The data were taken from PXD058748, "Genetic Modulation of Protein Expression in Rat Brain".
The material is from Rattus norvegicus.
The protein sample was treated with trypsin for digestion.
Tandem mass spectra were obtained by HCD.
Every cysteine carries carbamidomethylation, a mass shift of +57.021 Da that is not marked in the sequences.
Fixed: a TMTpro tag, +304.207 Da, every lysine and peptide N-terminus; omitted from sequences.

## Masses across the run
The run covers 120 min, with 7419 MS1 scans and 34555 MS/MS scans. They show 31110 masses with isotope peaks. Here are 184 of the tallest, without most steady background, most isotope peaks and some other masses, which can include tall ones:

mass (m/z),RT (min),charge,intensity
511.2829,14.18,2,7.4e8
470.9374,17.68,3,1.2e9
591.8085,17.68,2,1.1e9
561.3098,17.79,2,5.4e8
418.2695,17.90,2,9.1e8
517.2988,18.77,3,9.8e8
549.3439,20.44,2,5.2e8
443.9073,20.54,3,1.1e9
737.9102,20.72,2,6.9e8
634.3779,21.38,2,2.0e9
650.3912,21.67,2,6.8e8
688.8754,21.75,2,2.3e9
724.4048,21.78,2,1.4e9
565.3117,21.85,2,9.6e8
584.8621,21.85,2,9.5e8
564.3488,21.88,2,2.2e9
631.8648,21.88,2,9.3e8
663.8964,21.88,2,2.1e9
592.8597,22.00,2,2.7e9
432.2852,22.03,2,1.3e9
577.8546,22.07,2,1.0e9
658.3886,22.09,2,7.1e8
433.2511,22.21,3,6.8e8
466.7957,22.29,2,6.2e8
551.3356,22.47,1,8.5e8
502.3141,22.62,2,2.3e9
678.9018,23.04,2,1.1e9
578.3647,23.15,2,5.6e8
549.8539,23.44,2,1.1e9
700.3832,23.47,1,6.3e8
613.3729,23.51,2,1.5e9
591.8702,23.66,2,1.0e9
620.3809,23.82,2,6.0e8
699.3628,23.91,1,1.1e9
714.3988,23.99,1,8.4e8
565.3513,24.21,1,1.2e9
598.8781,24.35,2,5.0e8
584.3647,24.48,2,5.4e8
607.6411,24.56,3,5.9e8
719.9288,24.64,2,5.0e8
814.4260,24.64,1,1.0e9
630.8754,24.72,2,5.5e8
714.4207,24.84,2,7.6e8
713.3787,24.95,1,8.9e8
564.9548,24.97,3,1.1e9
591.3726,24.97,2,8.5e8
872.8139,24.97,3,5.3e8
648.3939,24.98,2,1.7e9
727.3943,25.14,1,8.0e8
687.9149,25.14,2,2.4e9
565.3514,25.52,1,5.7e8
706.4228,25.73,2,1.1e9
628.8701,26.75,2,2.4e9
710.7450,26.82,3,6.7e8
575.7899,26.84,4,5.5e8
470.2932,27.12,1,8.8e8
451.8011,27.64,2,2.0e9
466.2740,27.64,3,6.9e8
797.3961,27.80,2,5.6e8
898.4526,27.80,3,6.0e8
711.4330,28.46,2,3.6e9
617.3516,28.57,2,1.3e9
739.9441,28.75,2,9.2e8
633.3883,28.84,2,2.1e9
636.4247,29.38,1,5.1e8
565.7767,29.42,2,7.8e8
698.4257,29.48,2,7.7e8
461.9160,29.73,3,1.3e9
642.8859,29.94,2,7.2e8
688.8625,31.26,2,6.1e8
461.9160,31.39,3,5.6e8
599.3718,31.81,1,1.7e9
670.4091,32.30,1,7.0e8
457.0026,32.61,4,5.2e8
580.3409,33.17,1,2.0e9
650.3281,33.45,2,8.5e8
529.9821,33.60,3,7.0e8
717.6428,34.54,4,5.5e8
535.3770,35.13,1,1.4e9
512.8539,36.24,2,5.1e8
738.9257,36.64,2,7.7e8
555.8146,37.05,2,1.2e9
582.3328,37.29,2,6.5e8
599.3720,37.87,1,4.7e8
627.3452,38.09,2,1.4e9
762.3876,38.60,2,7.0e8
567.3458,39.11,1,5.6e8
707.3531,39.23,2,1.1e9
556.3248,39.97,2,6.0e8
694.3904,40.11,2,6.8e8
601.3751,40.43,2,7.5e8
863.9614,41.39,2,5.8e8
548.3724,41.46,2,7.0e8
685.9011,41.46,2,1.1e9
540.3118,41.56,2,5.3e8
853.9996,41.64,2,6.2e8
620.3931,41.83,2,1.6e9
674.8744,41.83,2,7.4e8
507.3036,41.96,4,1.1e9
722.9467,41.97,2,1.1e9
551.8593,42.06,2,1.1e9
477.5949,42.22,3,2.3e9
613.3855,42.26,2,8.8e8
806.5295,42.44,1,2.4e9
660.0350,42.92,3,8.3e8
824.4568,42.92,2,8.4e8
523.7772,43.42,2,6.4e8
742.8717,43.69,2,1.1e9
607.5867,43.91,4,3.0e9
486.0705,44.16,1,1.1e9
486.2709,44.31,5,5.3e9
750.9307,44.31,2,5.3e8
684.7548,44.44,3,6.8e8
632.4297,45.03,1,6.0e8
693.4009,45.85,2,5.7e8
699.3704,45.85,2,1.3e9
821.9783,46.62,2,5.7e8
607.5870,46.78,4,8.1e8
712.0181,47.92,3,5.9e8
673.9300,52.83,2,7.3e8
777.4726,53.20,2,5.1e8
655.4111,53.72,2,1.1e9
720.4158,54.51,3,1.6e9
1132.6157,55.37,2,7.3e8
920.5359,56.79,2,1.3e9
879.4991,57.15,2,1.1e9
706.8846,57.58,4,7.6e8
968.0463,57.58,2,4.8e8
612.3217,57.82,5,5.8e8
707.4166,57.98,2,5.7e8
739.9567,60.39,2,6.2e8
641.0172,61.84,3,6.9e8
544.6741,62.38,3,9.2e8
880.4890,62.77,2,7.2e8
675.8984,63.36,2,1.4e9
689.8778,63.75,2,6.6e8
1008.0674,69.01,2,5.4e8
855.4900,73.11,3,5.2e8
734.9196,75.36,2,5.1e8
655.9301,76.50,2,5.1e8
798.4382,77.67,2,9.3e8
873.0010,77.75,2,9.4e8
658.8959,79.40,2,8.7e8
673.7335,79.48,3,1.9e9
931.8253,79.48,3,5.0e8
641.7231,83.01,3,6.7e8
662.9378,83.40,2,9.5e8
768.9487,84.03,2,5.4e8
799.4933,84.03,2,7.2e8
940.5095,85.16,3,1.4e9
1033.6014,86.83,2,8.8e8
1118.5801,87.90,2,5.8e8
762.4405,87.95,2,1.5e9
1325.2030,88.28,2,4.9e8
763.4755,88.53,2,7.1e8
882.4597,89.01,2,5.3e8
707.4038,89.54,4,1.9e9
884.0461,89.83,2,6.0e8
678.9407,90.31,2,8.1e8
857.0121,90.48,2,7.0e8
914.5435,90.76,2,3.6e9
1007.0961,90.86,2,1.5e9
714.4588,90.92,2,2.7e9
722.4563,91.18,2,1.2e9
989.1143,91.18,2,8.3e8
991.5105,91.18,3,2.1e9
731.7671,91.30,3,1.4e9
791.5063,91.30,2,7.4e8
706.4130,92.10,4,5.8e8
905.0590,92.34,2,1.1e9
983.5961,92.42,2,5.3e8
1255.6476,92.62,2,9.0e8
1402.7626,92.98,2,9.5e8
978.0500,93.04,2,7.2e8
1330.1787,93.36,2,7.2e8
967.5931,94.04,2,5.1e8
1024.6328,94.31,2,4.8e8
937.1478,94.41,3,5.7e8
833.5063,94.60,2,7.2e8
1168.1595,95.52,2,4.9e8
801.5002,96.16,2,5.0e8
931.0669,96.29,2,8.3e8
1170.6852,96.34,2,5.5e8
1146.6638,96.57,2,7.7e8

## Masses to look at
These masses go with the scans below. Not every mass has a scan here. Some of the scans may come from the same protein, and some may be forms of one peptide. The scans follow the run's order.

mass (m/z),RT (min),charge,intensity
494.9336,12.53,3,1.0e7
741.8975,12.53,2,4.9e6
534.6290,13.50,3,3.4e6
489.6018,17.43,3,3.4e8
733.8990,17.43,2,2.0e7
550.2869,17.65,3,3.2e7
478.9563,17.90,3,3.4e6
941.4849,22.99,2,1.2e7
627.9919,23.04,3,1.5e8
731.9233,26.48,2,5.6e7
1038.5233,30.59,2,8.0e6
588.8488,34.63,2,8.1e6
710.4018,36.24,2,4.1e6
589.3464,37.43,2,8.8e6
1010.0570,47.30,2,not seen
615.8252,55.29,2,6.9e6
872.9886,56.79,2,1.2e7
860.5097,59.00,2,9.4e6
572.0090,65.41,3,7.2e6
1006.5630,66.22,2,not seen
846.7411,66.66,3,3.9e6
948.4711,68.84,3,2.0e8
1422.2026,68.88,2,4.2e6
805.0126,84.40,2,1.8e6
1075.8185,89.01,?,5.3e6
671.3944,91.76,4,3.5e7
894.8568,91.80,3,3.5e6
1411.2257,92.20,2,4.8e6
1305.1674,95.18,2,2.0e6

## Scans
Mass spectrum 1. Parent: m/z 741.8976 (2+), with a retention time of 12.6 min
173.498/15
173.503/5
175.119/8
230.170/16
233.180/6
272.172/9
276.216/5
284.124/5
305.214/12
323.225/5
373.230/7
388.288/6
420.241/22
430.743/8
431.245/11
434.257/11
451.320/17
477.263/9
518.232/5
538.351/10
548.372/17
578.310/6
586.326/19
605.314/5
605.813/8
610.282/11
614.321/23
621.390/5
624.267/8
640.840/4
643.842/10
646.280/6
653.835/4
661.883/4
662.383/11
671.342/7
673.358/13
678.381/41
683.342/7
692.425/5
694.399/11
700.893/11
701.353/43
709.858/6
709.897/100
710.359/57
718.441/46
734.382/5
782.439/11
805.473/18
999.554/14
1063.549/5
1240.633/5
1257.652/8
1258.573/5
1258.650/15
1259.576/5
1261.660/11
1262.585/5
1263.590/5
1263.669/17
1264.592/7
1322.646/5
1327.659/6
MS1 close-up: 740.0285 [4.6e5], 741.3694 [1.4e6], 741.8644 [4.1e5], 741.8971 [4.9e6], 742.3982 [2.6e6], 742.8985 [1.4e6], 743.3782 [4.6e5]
Best match: DGHSPM[Oxidation]SK, near certain, 99%
Identified fragments: 709.897 is precursor-CH4SO²⁺; 718.441 is y4-CH4SO; 701.353 is b4; 614.321 is b3; 420.241 is b1; 586.326 is a3; 805.473 is y5-CH4SO; 451.320 is y1; 999.554 is y7-CH4SO; 673.358 is a4; 305.214 is tag ion; 782.439 is y4; 538.351 is y2; 477.263 is b2; 683.342 is b4-H2O; 621.390 is y3-CH4SO; 1063.549 is y7

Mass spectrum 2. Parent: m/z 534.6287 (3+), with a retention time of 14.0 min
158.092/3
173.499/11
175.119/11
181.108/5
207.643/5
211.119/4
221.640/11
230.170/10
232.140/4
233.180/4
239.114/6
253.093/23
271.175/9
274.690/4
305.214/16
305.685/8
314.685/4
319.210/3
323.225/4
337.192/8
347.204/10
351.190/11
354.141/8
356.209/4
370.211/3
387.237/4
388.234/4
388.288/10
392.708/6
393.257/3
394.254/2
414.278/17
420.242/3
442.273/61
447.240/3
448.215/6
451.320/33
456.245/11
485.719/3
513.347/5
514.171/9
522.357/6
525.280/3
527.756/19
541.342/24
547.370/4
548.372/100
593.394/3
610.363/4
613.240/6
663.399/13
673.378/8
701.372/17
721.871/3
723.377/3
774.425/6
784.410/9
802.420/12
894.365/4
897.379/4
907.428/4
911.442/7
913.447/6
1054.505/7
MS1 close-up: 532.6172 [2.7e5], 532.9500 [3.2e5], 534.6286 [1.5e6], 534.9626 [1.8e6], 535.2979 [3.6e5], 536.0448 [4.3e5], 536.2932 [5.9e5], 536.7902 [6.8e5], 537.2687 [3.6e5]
Best match: HVCTHDPK, near certain, 99%
Identified fragments: 548.372 is y2; 442.273 is b1; 451.320 is y1; 541.342 is b2; 253.093 is int. HD; 527.756 is b6²⁺; 701.372 is b3; 414.278 is a1; 305.214 is tag ion; 663.399 is y3; 802.420 is b4; 221.640 is b1²⁺; 351.190 is b3²⁺; 271.175 is b2²⁺; 514.171 is int. CTHD; 784.410 is b4-H2O; 354.141 is int. THD; 673.378 is a3; 1054.505 is b6; 239.114 is int. TH; 392.708 is b4-H2O²⁺; 774.425 is a4; 513.347 is a2; 211.119 is int. TH-CO; 274.690 is y2²⁺

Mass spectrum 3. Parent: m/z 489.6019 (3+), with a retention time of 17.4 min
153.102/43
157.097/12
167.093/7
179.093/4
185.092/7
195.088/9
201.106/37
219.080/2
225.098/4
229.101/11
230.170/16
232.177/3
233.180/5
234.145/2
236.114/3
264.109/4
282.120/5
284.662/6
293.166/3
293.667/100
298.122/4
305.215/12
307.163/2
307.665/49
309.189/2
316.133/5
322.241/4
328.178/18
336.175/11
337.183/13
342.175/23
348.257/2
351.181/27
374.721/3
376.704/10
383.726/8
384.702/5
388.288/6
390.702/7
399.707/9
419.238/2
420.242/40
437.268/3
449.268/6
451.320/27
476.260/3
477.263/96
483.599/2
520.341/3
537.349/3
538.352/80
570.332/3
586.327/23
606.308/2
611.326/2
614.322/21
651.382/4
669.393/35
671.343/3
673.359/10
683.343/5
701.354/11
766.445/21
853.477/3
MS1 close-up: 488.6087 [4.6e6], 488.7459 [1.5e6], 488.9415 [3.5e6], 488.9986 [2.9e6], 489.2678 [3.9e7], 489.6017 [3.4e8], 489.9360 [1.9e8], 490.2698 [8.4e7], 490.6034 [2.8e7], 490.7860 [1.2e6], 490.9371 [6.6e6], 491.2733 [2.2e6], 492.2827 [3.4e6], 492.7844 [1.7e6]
Compared with scan 1, the neutral mass is about 16.00 Da lighter. Shared peaks include that scan's b1, b2, b3, b4, y1 and y2. Moved by the same mass: scan 1's y4 to 766.445.
Best match: DGHSPMSK, near certain, 99%
Identified fragments: 477.263 is b2; 538.352 is y2; 307.665 is b3²⁺; 420.242 is b1; 201.106 is int. PM-CO; 669.393 is y3; 351.181 is b4²⁺; 451.320 is y1; 342.175 is b4-H2O²⁺; 586.327 is a3; 614.322 is b3; 766.445 is y4; 157.097 is int. SP-CO; 305.215 is tag ion; 701.354 is b4; 229.101 is int. PM; 673.359 is a4; 195.088 is int. GH; 399.707 is b5²⁺; 383.726 is y4²⁺; 185.092 is int. SP; 390.702 is b5-H2O²⁺; 167.093 is int. GH-CO; 449.268 is a2; 282.120 is int. GHS; 683.343 is b4-H2O; 316.133 is int. SPM; 225.098 is int. HS; 264.109 is int. GHS-H2O; 298.122 is int. SPM-H2O; 651.382 is y3-H2O; 853.477 is y5; 520.341 is y2-H2O; 374.721 is y4-H2O²⁺; 483.599 is precursor-H2O³⁺; 219.080 is int. MS

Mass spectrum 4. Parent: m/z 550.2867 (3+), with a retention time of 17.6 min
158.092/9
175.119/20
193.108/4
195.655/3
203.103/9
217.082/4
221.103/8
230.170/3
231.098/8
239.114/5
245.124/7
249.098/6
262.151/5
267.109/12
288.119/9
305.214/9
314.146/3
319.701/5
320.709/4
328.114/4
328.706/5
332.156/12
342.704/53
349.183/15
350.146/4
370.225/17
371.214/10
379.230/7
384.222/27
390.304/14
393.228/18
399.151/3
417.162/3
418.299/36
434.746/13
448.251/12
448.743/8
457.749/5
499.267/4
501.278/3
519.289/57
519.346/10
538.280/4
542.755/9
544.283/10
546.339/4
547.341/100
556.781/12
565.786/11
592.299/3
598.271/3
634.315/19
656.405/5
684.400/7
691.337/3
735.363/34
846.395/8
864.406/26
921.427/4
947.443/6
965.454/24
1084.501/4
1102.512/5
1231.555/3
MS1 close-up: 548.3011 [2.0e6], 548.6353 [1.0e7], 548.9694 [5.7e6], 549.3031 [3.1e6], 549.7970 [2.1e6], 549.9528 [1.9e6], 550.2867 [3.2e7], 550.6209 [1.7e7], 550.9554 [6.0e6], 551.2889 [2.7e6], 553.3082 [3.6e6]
Best match: IEHTETDAVSSR, near certain, 99%
Identified fragments: 547.341 is b2; 519.289 is y5; 342.704 is b3²⁺; 418.299 is b1; 735.363 is y7; 384.222 is b4-H2O²⁺; 864.406 is y8; 965.454 is y9; 175.119 is y1; 634.315 is y6; 393.228 is b4²⁺; 349.183 is y3; 390.304 is a1; 332.156 is y3-NH3; 267.109 is int. EH; 556.781 is b7-H2O²⁺; 448.251 is y4; 565.786 is b7²⁺; 519.346 is a2; 544.283 is precursor-H2O³⁺; 305.214 is tag ion; 288.119 is int. TDA; 542.755 is y10-H2O²⁺; 158.092 is y1-NH3; 203.103 is int. TE-CO; 221.103 is int. HT-H2O; 448.743 is b5-H2O²⁺; 231.098 is int. TE; 846.395 is y8-H2O; 684.400 is b3; 245.124 is y2-NH3; 249.098 is int. EH-H2O; 947.443 is y9-H2O; 457.749 is b5²⁺; 239.114 is int. HT; 262.151 is y2; 1102.512 is y10; 656.405 is a3; 499.267 is b6-H2O²⁺; 1084.501 is y10-H2O; 217.082 is int. TD; 592.299 is b8-H2O²⁺; 1231.555 is y11; 417.162 is int. ETDA; 501.278 is y5-H2O

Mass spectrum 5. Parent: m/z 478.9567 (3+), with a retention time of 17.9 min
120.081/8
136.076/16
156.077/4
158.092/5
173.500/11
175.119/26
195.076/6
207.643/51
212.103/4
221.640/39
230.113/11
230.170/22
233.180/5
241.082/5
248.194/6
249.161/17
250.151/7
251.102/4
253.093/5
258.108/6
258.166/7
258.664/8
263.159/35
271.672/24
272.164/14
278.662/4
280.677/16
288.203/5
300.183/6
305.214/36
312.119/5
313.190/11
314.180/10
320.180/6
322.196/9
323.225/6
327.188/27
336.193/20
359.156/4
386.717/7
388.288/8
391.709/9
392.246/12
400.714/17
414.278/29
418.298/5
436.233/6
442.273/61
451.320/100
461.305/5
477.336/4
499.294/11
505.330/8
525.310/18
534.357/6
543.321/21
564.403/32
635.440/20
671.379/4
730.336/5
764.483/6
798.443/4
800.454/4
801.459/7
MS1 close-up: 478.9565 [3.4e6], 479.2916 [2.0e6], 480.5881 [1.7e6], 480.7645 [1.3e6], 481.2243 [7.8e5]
Best match: HTQEALK, near certain, 98%
Identified fragments: 451.320 is y1; 442.273 is b1; 221.640 is b1²⁺; 305.214 is tag ion; 263.159 is b2-H2O²⁺; 564.403 is y2; 414.278 is a1; 327.188 is b3-H2O²⁺; 543.321 is b2; 635.440 is y3; 336.193 is b3²⁺; 525.310 is b2-H2O; 400.714 is b4²⁺; 272.164 is b2²⁺; 230.113 is int. TQ; 391.709 is b4-H2O²⁺; 436.233 is b5²⁺; 764.483 is y4; 258.108 is int. QE; 671.379 is b3; 212.103 is int. TQ-H2O; 359.156 is int. TQE

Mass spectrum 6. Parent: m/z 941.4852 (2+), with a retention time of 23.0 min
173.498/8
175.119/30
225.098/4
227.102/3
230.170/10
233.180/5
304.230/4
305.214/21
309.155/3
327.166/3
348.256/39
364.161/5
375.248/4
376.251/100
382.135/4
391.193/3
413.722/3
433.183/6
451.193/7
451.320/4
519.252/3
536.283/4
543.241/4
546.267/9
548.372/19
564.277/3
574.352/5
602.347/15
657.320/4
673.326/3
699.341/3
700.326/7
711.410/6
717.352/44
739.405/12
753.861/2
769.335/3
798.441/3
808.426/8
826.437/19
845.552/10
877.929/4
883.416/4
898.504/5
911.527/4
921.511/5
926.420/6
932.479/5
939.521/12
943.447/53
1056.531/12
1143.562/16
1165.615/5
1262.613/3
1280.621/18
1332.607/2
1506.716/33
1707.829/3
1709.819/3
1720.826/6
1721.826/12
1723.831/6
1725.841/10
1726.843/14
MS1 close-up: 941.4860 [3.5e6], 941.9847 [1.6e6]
Best match: APEHSIPEPTQTDR, near certain, 99%
Identified fragments: 376.251 is b1; 943.447 is y8; 717.352 is y6; 348.256 is a1; 1506.716 is y13; 175.119 is y1; 305.214 is tag ion; 826.437 is b5; 1280.621 is y11; 1143.562 is y10; 602.347 is b3; 739.405 is b4; 1056.531 is y9; 939.521 is b6; 808.426 is b5-H2O; 451.193 is int. PEHS; 700.326 is y6-NH3; 926.420 is y8-NH3; 711.410 is a4; 921.511 is b6-H2O; 574.352 is a3; 364.161 is int. PEH; 1165.615 is b8; 932.479 is precursor-H2O²⁺; 911.527 is a6; 543.241 is int. PTQTD; 225.098 is int. HS; 227.102 is int. PE; 564.277 is int. PEHSI; 519.252 is y4; 798.441 is a5; 391.193 is y3; 309.155 is int. PTQ-H2O; 699.341 is y6-H2O; 327.166 is int. PTQ; 1262.613 is y11-H2O; 753.861 is y13²⁺

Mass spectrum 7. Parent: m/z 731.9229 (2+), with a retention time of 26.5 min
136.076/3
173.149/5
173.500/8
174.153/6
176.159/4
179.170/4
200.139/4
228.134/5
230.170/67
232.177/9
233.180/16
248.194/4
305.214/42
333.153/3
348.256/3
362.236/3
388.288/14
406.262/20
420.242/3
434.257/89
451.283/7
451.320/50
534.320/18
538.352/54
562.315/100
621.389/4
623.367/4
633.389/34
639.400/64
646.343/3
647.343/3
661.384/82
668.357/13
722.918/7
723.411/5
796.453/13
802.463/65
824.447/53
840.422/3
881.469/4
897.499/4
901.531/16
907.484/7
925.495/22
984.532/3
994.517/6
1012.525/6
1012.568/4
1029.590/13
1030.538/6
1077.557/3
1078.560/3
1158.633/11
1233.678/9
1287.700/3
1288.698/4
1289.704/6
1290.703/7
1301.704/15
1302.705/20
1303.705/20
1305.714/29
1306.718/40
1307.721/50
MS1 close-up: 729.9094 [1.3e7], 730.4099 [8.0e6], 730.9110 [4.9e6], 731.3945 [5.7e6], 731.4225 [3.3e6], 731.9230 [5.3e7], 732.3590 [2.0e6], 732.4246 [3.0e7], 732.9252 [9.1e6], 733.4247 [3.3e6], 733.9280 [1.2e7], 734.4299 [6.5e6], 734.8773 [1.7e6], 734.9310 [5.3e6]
Best match: EQVYTSK, near certain, 99%
Identified fragments: 562.315 is b2; 434.257 is b1; 661.384 is b3; 802.463 is y4; 639.400 is y3; 538.352 is y2; 824.447 is b4; 451.320 is y1; 305.214 is tag ion; 633.389 is a3; 925.495 is b5; 406.262 is a1; 534.320 is a2; 901.531 is y5; 796.453 is a4; 1029.590 is y6; 907.484 is b5-H2O; 722.918 is precursor-H2O²⁺; 994.517 is b6-H2O; 1012.525 is b6; 723.411 is precursor-NH3²⁺; 228.134 is int. QV; 200.139 is int. QV-CO; 1012.568 is y6-NH3; 621.389 is y3-H2O; 897.499 is a5; 136.076 is Y immonium; 984.532 is a6

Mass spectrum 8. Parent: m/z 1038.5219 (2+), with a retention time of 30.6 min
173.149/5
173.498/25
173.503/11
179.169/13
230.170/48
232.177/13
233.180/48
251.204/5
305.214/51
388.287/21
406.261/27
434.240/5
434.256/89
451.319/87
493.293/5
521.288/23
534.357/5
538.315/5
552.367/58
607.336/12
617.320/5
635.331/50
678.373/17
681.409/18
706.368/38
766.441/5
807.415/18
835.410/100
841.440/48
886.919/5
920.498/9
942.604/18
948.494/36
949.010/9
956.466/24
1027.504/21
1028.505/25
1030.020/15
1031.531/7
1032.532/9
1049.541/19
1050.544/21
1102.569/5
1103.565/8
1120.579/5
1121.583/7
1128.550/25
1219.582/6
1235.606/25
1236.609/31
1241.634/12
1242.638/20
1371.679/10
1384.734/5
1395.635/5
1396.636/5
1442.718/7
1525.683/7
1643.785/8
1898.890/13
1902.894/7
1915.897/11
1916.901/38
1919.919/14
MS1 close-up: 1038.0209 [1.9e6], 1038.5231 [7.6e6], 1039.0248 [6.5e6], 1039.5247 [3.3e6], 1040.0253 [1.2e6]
Best match: ESNAELTADCETK, near certain, 99%
Identified fragments: 835.410 is b5; 434.256 is b1; 451.319 is y1; 552.367 is y2; 305.214 is tag ion; 635.331 is b3; 841.440 is y4; 706.368 is b4; 948.494 is b6; 1236.609 is b9 M+1; 406.261 is a1; 1028.505 is y6 M+1; 1128.550 is y7; 1235.606 is b9; 956.466 is y5; 521.288 is b2; 1050.544 is b7 M+1; 1027.504 is y6; 1049.541 is b7; 807.415 is a5; 681.409 is y3; 678.373 is a4; 1241.634 is y8; 607.336 is a3; 1032.532 is b7-H2O M+1; 920.498 is a6; 1031.531 is b7-H2O; 1121.583 is b8 M+1; 617.320 is b3-H2O; 1102.569 is b8-H2O; 534.357 is y2-H2O; 1120.579 is b8; 493.293 is a2; 1396.636 is b10 M+1; 1395.635 is b10

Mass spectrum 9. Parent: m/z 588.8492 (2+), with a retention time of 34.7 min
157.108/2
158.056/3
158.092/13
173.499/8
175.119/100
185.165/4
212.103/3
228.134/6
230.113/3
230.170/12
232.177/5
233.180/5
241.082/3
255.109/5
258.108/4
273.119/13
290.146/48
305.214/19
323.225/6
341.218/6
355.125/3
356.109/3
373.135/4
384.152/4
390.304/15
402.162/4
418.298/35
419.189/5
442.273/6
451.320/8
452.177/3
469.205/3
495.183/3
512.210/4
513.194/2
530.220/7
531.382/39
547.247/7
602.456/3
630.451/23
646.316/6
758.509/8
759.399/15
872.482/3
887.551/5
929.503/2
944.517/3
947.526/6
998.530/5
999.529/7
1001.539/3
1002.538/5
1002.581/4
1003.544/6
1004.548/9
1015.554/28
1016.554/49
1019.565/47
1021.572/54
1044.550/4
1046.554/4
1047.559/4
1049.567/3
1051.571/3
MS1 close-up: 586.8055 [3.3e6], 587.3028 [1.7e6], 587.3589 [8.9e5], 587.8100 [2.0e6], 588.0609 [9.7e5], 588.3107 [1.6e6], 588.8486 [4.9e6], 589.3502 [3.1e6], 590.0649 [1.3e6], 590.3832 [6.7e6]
Best match: ILVQEDR, near certain, 98%
Identified fragments: 175.119 is y1; 290.146 is y2; 531.382 is b2; 418.298 is b1; 630.451 is b3; 305.214 is tag ion; 759.399 is y6; 390.304 is a1; 273.119 is y2-NH3; 158.092 is y1-NH3; 758.509 is b4; 530.220 is y4-NH3; 547.247 is y4; 646.316 is y5; 228.134 is int. VQ; 341.218 is int. LVQ; 419.189 is y3; 887.551 is b5; 402.162 is y3-NH3; 1002.581 is b6; 258.108 is int. QE; 373.135 is int. QED; 355.125 is int. QED-H2O; 230.113 is int. QE-CO; 602.456 is a3; 157.108 is y1-H2O

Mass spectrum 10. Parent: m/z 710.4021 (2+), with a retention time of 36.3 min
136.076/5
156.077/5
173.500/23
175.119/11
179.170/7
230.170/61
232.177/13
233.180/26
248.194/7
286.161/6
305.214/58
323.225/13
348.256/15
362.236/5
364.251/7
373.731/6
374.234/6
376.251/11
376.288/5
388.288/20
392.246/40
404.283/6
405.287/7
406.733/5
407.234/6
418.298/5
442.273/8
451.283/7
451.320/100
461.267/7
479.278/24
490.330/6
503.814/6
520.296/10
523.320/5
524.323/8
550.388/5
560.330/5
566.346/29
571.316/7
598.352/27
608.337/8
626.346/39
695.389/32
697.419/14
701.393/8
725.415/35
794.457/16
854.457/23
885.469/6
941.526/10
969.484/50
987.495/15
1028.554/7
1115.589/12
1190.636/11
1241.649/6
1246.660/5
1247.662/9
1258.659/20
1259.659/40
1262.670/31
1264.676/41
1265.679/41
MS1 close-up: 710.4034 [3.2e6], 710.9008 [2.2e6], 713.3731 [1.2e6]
Best match: SSFVEDK, near certain, 99%
Identified fragments: 451.320 is y1; 305.214 is tag ion; 969.484 is b6; 392.246 is b1; 626.346 is b3; 725.415 is b4; 695.389 is y3; 566.346 is y2; 598.352 is a3; 479.278 is b2; 854.457 is b5; 794.457 is y4; 697.419 is a4; 941.526 is y5; 701.393 is precursor-H2O²⁺; 608.337 is b3-H2O; 451.283 is a2; 461.267 is b2-H2O; 364.251 is a1; 1028.554 is y6

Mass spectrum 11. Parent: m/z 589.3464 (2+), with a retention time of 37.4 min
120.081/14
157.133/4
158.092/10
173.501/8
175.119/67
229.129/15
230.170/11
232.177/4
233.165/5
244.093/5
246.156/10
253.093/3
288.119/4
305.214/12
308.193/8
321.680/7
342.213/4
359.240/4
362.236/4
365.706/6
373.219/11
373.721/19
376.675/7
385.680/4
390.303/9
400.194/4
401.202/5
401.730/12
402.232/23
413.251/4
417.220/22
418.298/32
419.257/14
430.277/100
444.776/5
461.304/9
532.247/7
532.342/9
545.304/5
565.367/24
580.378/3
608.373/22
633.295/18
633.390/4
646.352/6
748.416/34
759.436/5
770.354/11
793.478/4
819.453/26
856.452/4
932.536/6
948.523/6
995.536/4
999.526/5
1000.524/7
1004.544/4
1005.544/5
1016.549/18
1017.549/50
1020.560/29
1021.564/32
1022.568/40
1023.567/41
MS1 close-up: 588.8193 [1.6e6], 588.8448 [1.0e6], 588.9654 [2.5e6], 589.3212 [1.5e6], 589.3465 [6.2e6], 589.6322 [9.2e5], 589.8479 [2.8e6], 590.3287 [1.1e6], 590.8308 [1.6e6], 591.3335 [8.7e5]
Best match: NLTDAIAR, near certain, 99%
Identified fragments: 430.277 is y4; 175.119 is y1; 748.416 is b4; 819.453 is b5; 229.129 is y2-NH3; 419.257 is b1; 305.214 is tag ion; 158.092 is y1-NH3; 246.156 is y2; 532.342 is b2; 932.536 is b6; 646.352 is y6; 545.304 is y5; 401.202 is int. LTDA; 759.436 is y7; 359.240 is y3; 342.213 is y3-NH3; 633.390 is b3; 413.251 is y4-NH3; 288.119 is int. TDA

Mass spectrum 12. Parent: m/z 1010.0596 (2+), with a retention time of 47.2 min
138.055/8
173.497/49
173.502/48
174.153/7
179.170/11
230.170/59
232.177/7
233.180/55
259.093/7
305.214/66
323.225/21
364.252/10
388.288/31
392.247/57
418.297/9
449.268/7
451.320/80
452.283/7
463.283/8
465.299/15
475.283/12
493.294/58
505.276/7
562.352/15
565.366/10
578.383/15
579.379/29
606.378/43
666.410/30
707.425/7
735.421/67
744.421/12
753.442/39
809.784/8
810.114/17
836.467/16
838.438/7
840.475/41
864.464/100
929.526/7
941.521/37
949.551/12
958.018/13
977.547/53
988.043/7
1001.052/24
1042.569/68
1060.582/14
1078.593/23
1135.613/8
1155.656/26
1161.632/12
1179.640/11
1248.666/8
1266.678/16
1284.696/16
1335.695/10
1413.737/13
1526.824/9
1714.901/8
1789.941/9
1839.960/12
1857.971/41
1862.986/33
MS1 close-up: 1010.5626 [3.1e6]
Best match: STIEEITTSSSQK, near certain, 99%
Identified fragments: 864.464 is b5; 451.320 is y1; 1042.569 is y7; 735.421 is b4; 305.214 is tag ion; 493.294 is b2; 392.247 is b1; 977.547 is b6; 606.378 is b3; 840.475 is y5; 753.442 is y4; 941.521 is y6; 666.410 is y3; 579.379 is y2; 1155.656 is y8; 1001.052 is precursor-H2O²⁺; 1078.593 is b7; 1284.696 is y9; 1266.678 is b9; 836.467 is a5; 562.352 is y2-NH3; 465.299 is a2; 578.383 is a3; 1060.582 is b7-H2O; 1413.737 is y10; 475.283 is b2-H2O; 1161.632 is b8-H2O; 949.551 is a6; 1179.640 is b8; 364.252 is a1; 1335.695 is b10-H2O; 1526.824 is y11; 1248.666 is b9-H2O; 707.425 is a4; 259.093 is int. EE

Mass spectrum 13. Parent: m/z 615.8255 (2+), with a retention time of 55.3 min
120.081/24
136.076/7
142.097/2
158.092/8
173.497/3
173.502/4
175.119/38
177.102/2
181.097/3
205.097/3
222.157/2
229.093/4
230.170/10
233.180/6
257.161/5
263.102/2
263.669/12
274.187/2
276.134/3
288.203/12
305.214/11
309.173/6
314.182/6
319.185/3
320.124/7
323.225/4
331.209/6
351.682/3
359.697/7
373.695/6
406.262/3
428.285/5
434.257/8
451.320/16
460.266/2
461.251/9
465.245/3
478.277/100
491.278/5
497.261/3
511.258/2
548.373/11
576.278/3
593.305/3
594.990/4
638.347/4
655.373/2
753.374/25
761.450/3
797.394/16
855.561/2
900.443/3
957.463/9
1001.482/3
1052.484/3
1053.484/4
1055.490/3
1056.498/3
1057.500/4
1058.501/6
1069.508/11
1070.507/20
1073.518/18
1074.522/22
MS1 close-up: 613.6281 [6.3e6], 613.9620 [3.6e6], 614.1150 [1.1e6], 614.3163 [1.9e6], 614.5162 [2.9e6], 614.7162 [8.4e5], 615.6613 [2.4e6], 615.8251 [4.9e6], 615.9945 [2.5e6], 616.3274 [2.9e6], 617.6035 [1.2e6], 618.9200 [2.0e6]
Best match: EGFDFGVR, near certain, 99%
Identified fragments: 478.277 is y4; 175.119 is y1; 753.374 is b4; 120.081 is F immonium; 797.394 is y7; 305.214 is tag ion; 461.251 is y4-NH3; 957.463 is b6; 158.092 is y1-NH3; 434.257 is b1; 320.124 is int. GFD; 314.182 is y3-NH3; 331.209 is y3; 257.161 is y2-NH3; 491.278 is b2; 638.347 is b3; 205.097 is int. GF; 576.278 is y5-NH3; 406.262 is a1; 593.305 is y5; 900.443 is b5; 263.102 is int. FD; 460.266 is y4-H2O; 274.187 is y2; 177.102 is int. GF-CO

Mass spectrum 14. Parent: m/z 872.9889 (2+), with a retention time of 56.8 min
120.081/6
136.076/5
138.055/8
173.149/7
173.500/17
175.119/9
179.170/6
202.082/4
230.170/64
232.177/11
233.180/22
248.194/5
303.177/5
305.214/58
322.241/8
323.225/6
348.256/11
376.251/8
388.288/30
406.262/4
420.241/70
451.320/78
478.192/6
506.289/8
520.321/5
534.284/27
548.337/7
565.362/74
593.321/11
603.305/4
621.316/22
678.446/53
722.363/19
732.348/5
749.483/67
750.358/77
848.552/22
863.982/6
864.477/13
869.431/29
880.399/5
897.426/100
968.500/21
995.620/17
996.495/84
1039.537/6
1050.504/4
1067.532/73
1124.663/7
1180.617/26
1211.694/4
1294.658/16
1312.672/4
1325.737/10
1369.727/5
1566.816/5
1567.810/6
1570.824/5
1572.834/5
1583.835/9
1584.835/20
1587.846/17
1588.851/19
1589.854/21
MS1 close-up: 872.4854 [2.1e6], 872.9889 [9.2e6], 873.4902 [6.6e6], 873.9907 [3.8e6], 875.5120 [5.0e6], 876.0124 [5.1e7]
Best match: DNSEFVALNK, near certain, 99%
Identified fragments: 897.426 is b5; 996.495 is b6; 451.320 is y1; 750.358 is b4; 565.362 is y2; 1067.532 is b7; 420.241 is b1; 749.483 is y4; 305.214 is tag ion; 678.446 is y3; 869.431 is a5; 534.284 is b2; 1180.617 is b8; 621.316 is b3; 848.552 is y5; 968.500 is a6; 722.363 is a4; 995.620 is y6; 1294.658 is b9; 864.477 is precursor-NH3²⁺; 593.321 is a3; 1325.737 is y9; 506.289 is a2; 1124.663 is y7; 548.337 is y2-NH3; 120.081 is F immonium; 863.982 is precursor-H2O²⁺; 478.192 is int. NSEF; 1039.537 is a7; 880.399 is b5-NH3; 732.348 is b4-H2O; 1211.694 is y8; 1050.504 is b7-NH3; 603.305 is b3-H2O; 202.082 is int. NS

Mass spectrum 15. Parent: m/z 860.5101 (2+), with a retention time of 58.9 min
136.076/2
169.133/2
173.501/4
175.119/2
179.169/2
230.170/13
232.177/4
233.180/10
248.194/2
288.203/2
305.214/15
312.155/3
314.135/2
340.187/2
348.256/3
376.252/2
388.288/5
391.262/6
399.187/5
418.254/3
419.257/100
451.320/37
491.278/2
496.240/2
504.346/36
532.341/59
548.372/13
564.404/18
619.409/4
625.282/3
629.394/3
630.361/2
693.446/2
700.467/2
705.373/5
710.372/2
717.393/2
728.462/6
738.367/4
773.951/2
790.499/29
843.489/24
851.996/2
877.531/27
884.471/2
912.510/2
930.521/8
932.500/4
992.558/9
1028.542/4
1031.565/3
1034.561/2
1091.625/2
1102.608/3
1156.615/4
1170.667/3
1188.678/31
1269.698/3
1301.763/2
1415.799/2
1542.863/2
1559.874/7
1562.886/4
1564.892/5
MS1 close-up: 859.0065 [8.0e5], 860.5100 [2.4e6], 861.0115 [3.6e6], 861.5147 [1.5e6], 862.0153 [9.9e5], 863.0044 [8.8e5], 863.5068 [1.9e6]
Best match: NIPVDSPELK, near certain, 99%
Identified fragments: 419.257 is b1; 532.341 is b2; 451.320 is y1; 504.346 is a2; 1188.678 is y8; 790.499 is y4; 877.531 is y5; 843.489 is b5; 564.404 is y2; 305.214 is tag ion; 992.558 is y6; 930.521 is b6; 728.462 is b4; 391.262 is a1; 399.187 is int. PVDS; 1156.615 is b8; 1170.667 is y8-H2O; 625.282 is int. PVDSPE; 312.155 is int. PVD; 629.394 is b3; 1269.698 is b9; 693.446 is y3; 851.996 is precursor-NH3²⁺; 700.467 is a4; 340.187 is int. PEL; 912.510 is b6-H2O; 1091.625 is y7; 314.135 is int. SPE; 1301.763 is y9; 496.240 is int. PVDSP

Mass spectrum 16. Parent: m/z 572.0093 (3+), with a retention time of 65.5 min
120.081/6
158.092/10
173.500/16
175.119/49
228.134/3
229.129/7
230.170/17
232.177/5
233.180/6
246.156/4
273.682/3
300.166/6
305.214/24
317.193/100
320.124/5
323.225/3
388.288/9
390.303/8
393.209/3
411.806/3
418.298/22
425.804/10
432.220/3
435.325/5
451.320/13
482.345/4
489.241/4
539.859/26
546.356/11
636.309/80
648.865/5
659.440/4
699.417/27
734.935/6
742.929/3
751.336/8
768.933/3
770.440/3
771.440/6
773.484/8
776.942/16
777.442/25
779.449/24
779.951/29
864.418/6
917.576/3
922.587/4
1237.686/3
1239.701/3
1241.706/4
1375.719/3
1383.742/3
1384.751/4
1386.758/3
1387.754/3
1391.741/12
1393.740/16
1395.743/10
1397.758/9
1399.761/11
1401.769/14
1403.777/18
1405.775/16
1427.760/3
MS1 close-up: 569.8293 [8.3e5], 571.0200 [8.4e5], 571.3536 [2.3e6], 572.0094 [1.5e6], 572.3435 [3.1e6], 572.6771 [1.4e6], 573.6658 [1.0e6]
Best match: LKIDFGDAAR, near certain, 99%
Identified fragments: 317.193 is y3; 636.309 is y6; 175.119 is y1; 699.417 is b7²⁺; 539.859 is b4²⁺; 305.214 is tag ion; 418.298 is b1; 158.092 is y1-NH3; 425.804 is b2²⁺; 751.336 is y7; 390.303 is a1; 229.129 is y2-NH3; 734.935 is b8²⁺; 120.081 is F immonium; 864.418 is y8; 300.166 is y3-NH3; 320.124 is int. DFG; 648.865 is y9²⁺; 246.156 is y2; 482.345 is b3²⁺; 489.241 is y5; 432.220 is y4

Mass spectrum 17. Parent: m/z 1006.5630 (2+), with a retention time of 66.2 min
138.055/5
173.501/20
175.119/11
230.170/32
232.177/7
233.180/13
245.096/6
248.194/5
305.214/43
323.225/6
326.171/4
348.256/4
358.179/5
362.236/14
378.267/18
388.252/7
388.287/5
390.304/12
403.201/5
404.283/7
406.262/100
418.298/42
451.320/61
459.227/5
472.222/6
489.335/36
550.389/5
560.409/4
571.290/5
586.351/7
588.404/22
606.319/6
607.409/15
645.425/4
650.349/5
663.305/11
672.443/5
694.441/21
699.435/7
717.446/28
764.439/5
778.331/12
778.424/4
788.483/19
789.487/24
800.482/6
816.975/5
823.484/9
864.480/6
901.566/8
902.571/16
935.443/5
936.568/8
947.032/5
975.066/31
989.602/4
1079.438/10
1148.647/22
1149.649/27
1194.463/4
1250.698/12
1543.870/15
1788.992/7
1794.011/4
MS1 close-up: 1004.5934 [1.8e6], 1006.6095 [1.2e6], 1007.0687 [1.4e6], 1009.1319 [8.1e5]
Best match: TPM[Oxidation]ITPDLESGVK, near certain, 99%
Identified fragments: 406.262 is b1; 451.320 is y1; 305.214 is tag ion; 1149.649 is y8 M+1; 1148.647 is y8; 694.441 is y4; 378.267 is a1; 607.409 is y3; 823.484 is y5; 936.568 is y6; 699.435 is b4-CH4SO; 586.351 is b3-CH4SO; 864.480 is b5; 800.482 is b5-CH4SO; 358.179 is int. PM[Oxidation]I; 550.389 is y2; 459.227 is int. PM[Oxidation]IT; 650.349 is b3; 326.171 is int. PDL

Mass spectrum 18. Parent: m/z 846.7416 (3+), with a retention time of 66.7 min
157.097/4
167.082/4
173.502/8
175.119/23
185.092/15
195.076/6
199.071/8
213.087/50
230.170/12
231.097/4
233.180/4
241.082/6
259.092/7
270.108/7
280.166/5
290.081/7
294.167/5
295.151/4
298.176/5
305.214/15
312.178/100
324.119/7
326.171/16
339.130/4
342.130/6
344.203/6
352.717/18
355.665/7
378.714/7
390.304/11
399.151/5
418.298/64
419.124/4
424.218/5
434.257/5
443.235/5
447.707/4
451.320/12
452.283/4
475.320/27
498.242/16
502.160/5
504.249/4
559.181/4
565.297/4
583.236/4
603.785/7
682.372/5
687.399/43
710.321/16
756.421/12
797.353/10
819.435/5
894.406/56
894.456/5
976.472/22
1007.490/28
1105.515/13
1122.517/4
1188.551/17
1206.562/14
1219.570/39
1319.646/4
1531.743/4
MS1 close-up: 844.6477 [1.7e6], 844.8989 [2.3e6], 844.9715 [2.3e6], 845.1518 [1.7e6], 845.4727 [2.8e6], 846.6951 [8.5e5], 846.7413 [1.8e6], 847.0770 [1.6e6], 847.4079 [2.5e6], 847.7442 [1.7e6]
Best match: IGPDCEETLPDLPSPDADHR, near certain, 99%
Identified fragments: 312.178 is y2; 418.298 is b1; 894.406 is y8; 213.087 is int. PD; 687.399 is b4; 1219.570 is y11; 1007.490 is y9; 475.320 is b2; 175.119 is y1; 976.472 is b6; 1188.551 is b8-H2O; 326.171 is int. LPD; 710.321 is y6; 498.242 is y4; 185.092 is int. PS; 305.214 is tag ion; 1206.562 is b8; 1105.515 is b7; 390.304 is a1; 797.353 is y7; 355.665 is y6²⁺; 270.108 is int. GPD; 290.081 is int. CE; 259.092 is int. EE; 241.082 is int. EE-H2O; 502.160 is int. PDCE; 280.166 is int. LPS-H2O; 294.167 is y2-H2O; 298.176 is int. LPS; 399.151 is int. PDAD; 157.097 is int. PS-CO; 1319.646 is b9; 295.151 is y2-NH3; 1122.517 is y10; 419.124 is int. CEE; 583.236 is int. PSPDAD; 504.249 is y9²⁺; 447.707 is y8²⁺; 167.082 is int. PS-H2O; 231.097 is int. ET

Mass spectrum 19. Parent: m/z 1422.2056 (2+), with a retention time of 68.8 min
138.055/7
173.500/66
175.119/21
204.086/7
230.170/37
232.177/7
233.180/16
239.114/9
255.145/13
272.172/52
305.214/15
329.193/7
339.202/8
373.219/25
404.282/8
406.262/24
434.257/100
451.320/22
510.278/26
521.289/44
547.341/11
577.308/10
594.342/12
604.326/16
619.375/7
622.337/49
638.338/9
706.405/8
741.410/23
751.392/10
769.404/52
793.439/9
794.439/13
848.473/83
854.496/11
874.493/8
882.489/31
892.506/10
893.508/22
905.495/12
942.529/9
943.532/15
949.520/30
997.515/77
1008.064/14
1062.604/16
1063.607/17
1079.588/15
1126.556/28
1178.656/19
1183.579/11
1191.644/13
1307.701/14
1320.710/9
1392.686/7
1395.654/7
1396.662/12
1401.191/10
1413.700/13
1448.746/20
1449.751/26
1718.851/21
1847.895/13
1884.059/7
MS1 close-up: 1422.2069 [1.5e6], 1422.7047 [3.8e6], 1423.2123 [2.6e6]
Best match: ESTFLDEGPDEQEITPLQHTPR, near certain, 99%
Identified fragments: 434.257 is b1; 848.473 is y7; 997.515 is b6; 769.404 is b4; 272.172 is y2; 622.337 is b3; 521.289 is b2; 882.489 is b5; 949.520 is y8; 1126.556 is b7; 1449.751 is y12 M+1; 510.278 is y4; 373.219 is y3; 406.262 is a1; 741.410 is a4; 175.119 is y1; 1448.746 is y12; 1063.607 is y9 M+1; 1062.604 is y9; 604.326 is b3-H2O; 305.214 is tag ion; 1413.700 is precursor-NH3²⁺; 1191.644 is y10; 255.145 is y2-NH3; 594.342 is a3; 1396.662 is b10 M+1; 854.496 is a5; 1183.579 is b8; 751.392 is b4-H2O; 577.308 is int. PLQHT; 638.338 is y5; 239.114 is int. HT; 339.202 is int. PLQ; 1395.654 is b10

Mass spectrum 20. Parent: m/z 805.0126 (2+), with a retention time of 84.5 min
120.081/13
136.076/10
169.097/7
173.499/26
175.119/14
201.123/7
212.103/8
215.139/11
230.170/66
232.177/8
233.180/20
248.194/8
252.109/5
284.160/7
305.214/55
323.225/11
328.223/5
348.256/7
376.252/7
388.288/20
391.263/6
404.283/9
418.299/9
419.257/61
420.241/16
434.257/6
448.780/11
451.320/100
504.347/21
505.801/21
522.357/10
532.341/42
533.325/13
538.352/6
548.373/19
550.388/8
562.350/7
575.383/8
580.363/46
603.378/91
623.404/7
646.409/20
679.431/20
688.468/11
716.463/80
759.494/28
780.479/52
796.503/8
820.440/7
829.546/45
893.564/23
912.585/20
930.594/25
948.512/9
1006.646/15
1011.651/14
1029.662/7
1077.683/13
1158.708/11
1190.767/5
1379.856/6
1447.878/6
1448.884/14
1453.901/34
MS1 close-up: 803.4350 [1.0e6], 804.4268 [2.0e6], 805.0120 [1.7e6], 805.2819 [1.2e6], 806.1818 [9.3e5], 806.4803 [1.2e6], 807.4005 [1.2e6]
Best match: NLALLTVEK, near certain, 99%
Identified fragments: 451.320 is y1; 603.378 is b3; 716.463 is b4; 419.257 is b1; 305.214 is tag ion; 780.479 is y4; 580.363 is y2; 829.546 is b5; 532.341 is b2; 930.594 is b6; 893.564 is y5; 504.347 is a2; 912.585 is b6-H2O; 679.431 is y3; 1006.646 is y6; 1011.651 is b7-H2O; 1077.683 is y7; 1158.708 is b8; 215.139 is int. LT; 688.468 is a4; 575.383 is a3; 796.503 is precursor-NH3²⁺; 562.350 is y2-H2O; 201.123 is int. TV; 1029.662 is b7; 391.263 is a1; 328.223 is int. LLT; 1190.767 is y8

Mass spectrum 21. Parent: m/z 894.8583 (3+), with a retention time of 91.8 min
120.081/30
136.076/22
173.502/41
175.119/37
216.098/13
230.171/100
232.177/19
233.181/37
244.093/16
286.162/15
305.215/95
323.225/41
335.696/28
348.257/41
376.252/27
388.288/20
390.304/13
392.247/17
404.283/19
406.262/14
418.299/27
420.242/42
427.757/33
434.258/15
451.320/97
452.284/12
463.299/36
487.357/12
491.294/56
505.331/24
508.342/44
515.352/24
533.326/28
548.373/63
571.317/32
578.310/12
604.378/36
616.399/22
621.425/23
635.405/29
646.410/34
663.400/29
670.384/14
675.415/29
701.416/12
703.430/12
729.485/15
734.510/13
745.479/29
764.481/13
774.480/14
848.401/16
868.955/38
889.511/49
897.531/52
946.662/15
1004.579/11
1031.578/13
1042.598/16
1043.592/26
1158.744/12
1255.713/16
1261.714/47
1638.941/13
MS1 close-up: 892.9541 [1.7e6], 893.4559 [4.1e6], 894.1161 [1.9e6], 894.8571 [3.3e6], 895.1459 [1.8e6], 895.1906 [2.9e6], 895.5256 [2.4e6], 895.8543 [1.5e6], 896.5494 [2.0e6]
Best match: WLAVDHENVRPDIVLLGK, near certain, 99%
Identified fragments: 451.320 is y1; 305.215 is tag ion; 491.294 is b1; 897.531 is y13²⁺; 889.511 is b5; 508.342 is y2; 868.955 is b12²⁺; 463.299 is a1; 604.378 is b2; 675.415 is b3; 621.425 is y3; 946.662 is y6; 774.480 is b4; 1031.578 is b15²⁺; 734.510 is y4; 764.481 is y11²⁺; 578.310 is b7²⁺; 1158.744 is y8; 1004.579 is y15²⁺

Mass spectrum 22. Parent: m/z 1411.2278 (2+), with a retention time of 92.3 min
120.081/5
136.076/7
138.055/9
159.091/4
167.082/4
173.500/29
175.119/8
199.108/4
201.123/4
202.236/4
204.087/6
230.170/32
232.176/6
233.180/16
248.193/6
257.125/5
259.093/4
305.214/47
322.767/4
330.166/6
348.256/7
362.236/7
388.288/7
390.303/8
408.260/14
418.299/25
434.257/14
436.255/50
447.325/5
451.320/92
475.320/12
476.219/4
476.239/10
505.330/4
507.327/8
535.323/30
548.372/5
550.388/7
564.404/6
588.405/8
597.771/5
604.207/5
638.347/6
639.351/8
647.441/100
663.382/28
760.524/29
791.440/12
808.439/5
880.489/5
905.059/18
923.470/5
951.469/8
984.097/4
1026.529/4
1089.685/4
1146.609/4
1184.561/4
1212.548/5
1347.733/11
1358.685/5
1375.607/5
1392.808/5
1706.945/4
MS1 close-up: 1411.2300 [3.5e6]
Best match: MVQQCCTYVEEITDLPVK, near certain, 99%
Identified fragments: 647.441 is y3; 451.320 is y1; 436.255 is b1; 305.214 is tag ion; 535.323 is b2; 760.524 is y4; 663.382 is b3; 408.260 is a1; 791.440 is b4; 507.327 is a2; 951.469 is b5; 136.076 is Y immonium; 550.388 is y2; 330.166 is int. ITD; 923.470 is a5; 1375.607 is b8; 1212.548 is b7; 257.125 is int. QQ; 259.093 is int. EE; 1184.561 is a7; 1089.685 is y7

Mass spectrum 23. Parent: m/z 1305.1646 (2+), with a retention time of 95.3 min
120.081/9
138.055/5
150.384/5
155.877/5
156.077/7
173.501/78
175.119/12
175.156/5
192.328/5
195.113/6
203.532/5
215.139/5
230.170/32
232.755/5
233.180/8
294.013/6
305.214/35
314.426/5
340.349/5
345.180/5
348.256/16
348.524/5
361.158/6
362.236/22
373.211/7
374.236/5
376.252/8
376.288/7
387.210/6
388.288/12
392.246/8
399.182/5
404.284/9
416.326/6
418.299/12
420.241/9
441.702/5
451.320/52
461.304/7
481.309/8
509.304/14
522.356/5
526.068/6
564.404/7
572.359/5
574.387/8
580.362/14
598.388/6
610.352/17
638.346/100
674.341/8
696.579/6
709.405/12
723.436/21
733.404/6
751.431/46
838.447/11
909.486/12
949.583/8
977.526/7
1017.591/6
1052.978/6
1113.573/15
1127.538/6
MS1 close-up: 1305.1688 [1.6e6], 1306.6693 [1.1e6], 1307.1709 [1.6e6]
Best match: GFEIPEFGDSLGFAEEEK, near certain, 99%
Identified fragments: 638.346 is b3; 451.320 is y1; 751.431 is b4; 305.214 is tag ion; 362.236 is b1; 723.436 is a4; 610.352 is a3; 1113.573 is y7; 580.362 is y2; 509.304 is b2; 709.405 is y3; 909.486 is y5; 838.447 is y4; 120.081 is F immonium; 481.309 is a2; 977.526 is b6

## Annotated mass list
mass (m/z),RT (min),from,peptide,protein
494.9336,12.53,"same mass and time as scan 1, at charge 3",DGHSPM[Oxidation]SK,Map1a
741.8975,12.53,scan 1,DGHSPM[Oxidation]SK,Map1a
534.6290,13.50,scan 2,HVCTHDPK,Plxna4
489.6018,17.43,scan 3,DGHSPMSK,Map1a
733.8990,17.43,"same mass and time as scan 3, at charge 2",DGHSPMSK,Map1a
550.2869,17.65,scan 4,IEHTETDAVSSR,Tmem63b
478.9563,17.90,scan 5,HTQEALK,Map1a
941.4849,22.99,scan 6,APEHSIPEPTQTDR,Map1a
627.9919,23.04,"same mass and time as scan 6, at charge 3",APEHSIPEPTQTDR,Map1a
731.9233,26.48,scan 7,EQVYTSK,Plxna4
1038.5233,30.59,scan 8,ESNAELTADCETK,"RCG36716, isoform CRA_c (A6JS36)"
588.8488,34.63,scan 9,ILVQEDR,Map1a
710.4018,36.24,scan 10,SSFVEDK,Map1a
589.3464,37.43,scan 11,NLTDAIAR,Edc4
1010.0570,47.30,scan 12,STIEEITTSSSQK,Ina
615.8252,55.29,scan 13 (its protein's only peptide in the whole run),EGFDFGVR,Lyst (rests on one peptide)
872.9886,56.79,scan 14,DNSEFVALNK,Nol9
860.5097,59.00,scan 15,NIPVDSPELK,"RCG36716, isoform CRA_c (A6JS36) (or a close relative)"
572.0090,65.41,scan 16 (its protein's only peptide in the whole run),LKIDFGDAAR,Gnai1 (rests on one peptide)
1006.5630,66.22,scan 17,TPM[Oxidation]ITPDLESGVK,Plxna4
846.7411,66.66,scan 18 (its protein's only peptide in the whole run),IGPDCEETLPDLPSPDADHR,Zw10 (rests on one peptide)
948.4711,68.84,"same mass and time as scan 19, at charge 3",ESTFLDEGPDEQEITPLQHTPR,Map1a
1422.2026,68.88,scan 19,ESTFLDEGPDEQEITPLQHTPR,Map1a
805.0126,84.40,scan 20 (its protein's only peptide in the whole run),NLALLTVEK,Usp19 (rests on one peptide)
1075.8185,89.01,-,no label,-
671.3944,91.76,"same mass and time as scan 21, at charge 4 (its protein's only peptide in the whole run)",WLAVDHENVRPDIVLLGK,Oat (rests on one peptide)
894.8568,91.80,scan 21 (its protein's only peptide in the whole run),WLAVDHENVRPDIVLLGK,Oat (rests on one peptide)
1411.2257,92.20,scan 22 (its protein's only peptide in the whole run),MVQQCCTYVEEITDLPVK,Psmd12 (rests on one peptide)
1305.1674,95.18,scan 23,GFEIPEFGDSLGFAEEEK,Nol9

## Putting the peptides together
- Scans 1, 3, 5, 6, 9, 10 and 19: 6 peptides of Microtubule-associated protein 1A (Map1a, P34926). These scans cover residues 682-688, 1467-1487, 1549-1555, 1693-1714 and 2632-2639 of its 2774 residues.
- Scans 2, 7 and 17: 3 peptides of Plexin-A4 (Plxna4, D3ZES7). These scans cover residues 272-278, 678-685 and 1637-1649 of its 1893 residues.
- Scans 8 and 15: 2 peptides of RCG36716, isoform CRA_c (rCG_36716, A6JS36). These scans cover residues 233-242 and 294-306 of its 396 residues. 1 of the peptides could also come from a close relative.
- Scans 14 and 23: 2 peptides of Polynucleotide 5'-hydroxyl-kinase NOL9 (Nol9, A0A8I5YBW7). These scans cover residues 273-282 and 484-501 of its 715 residues.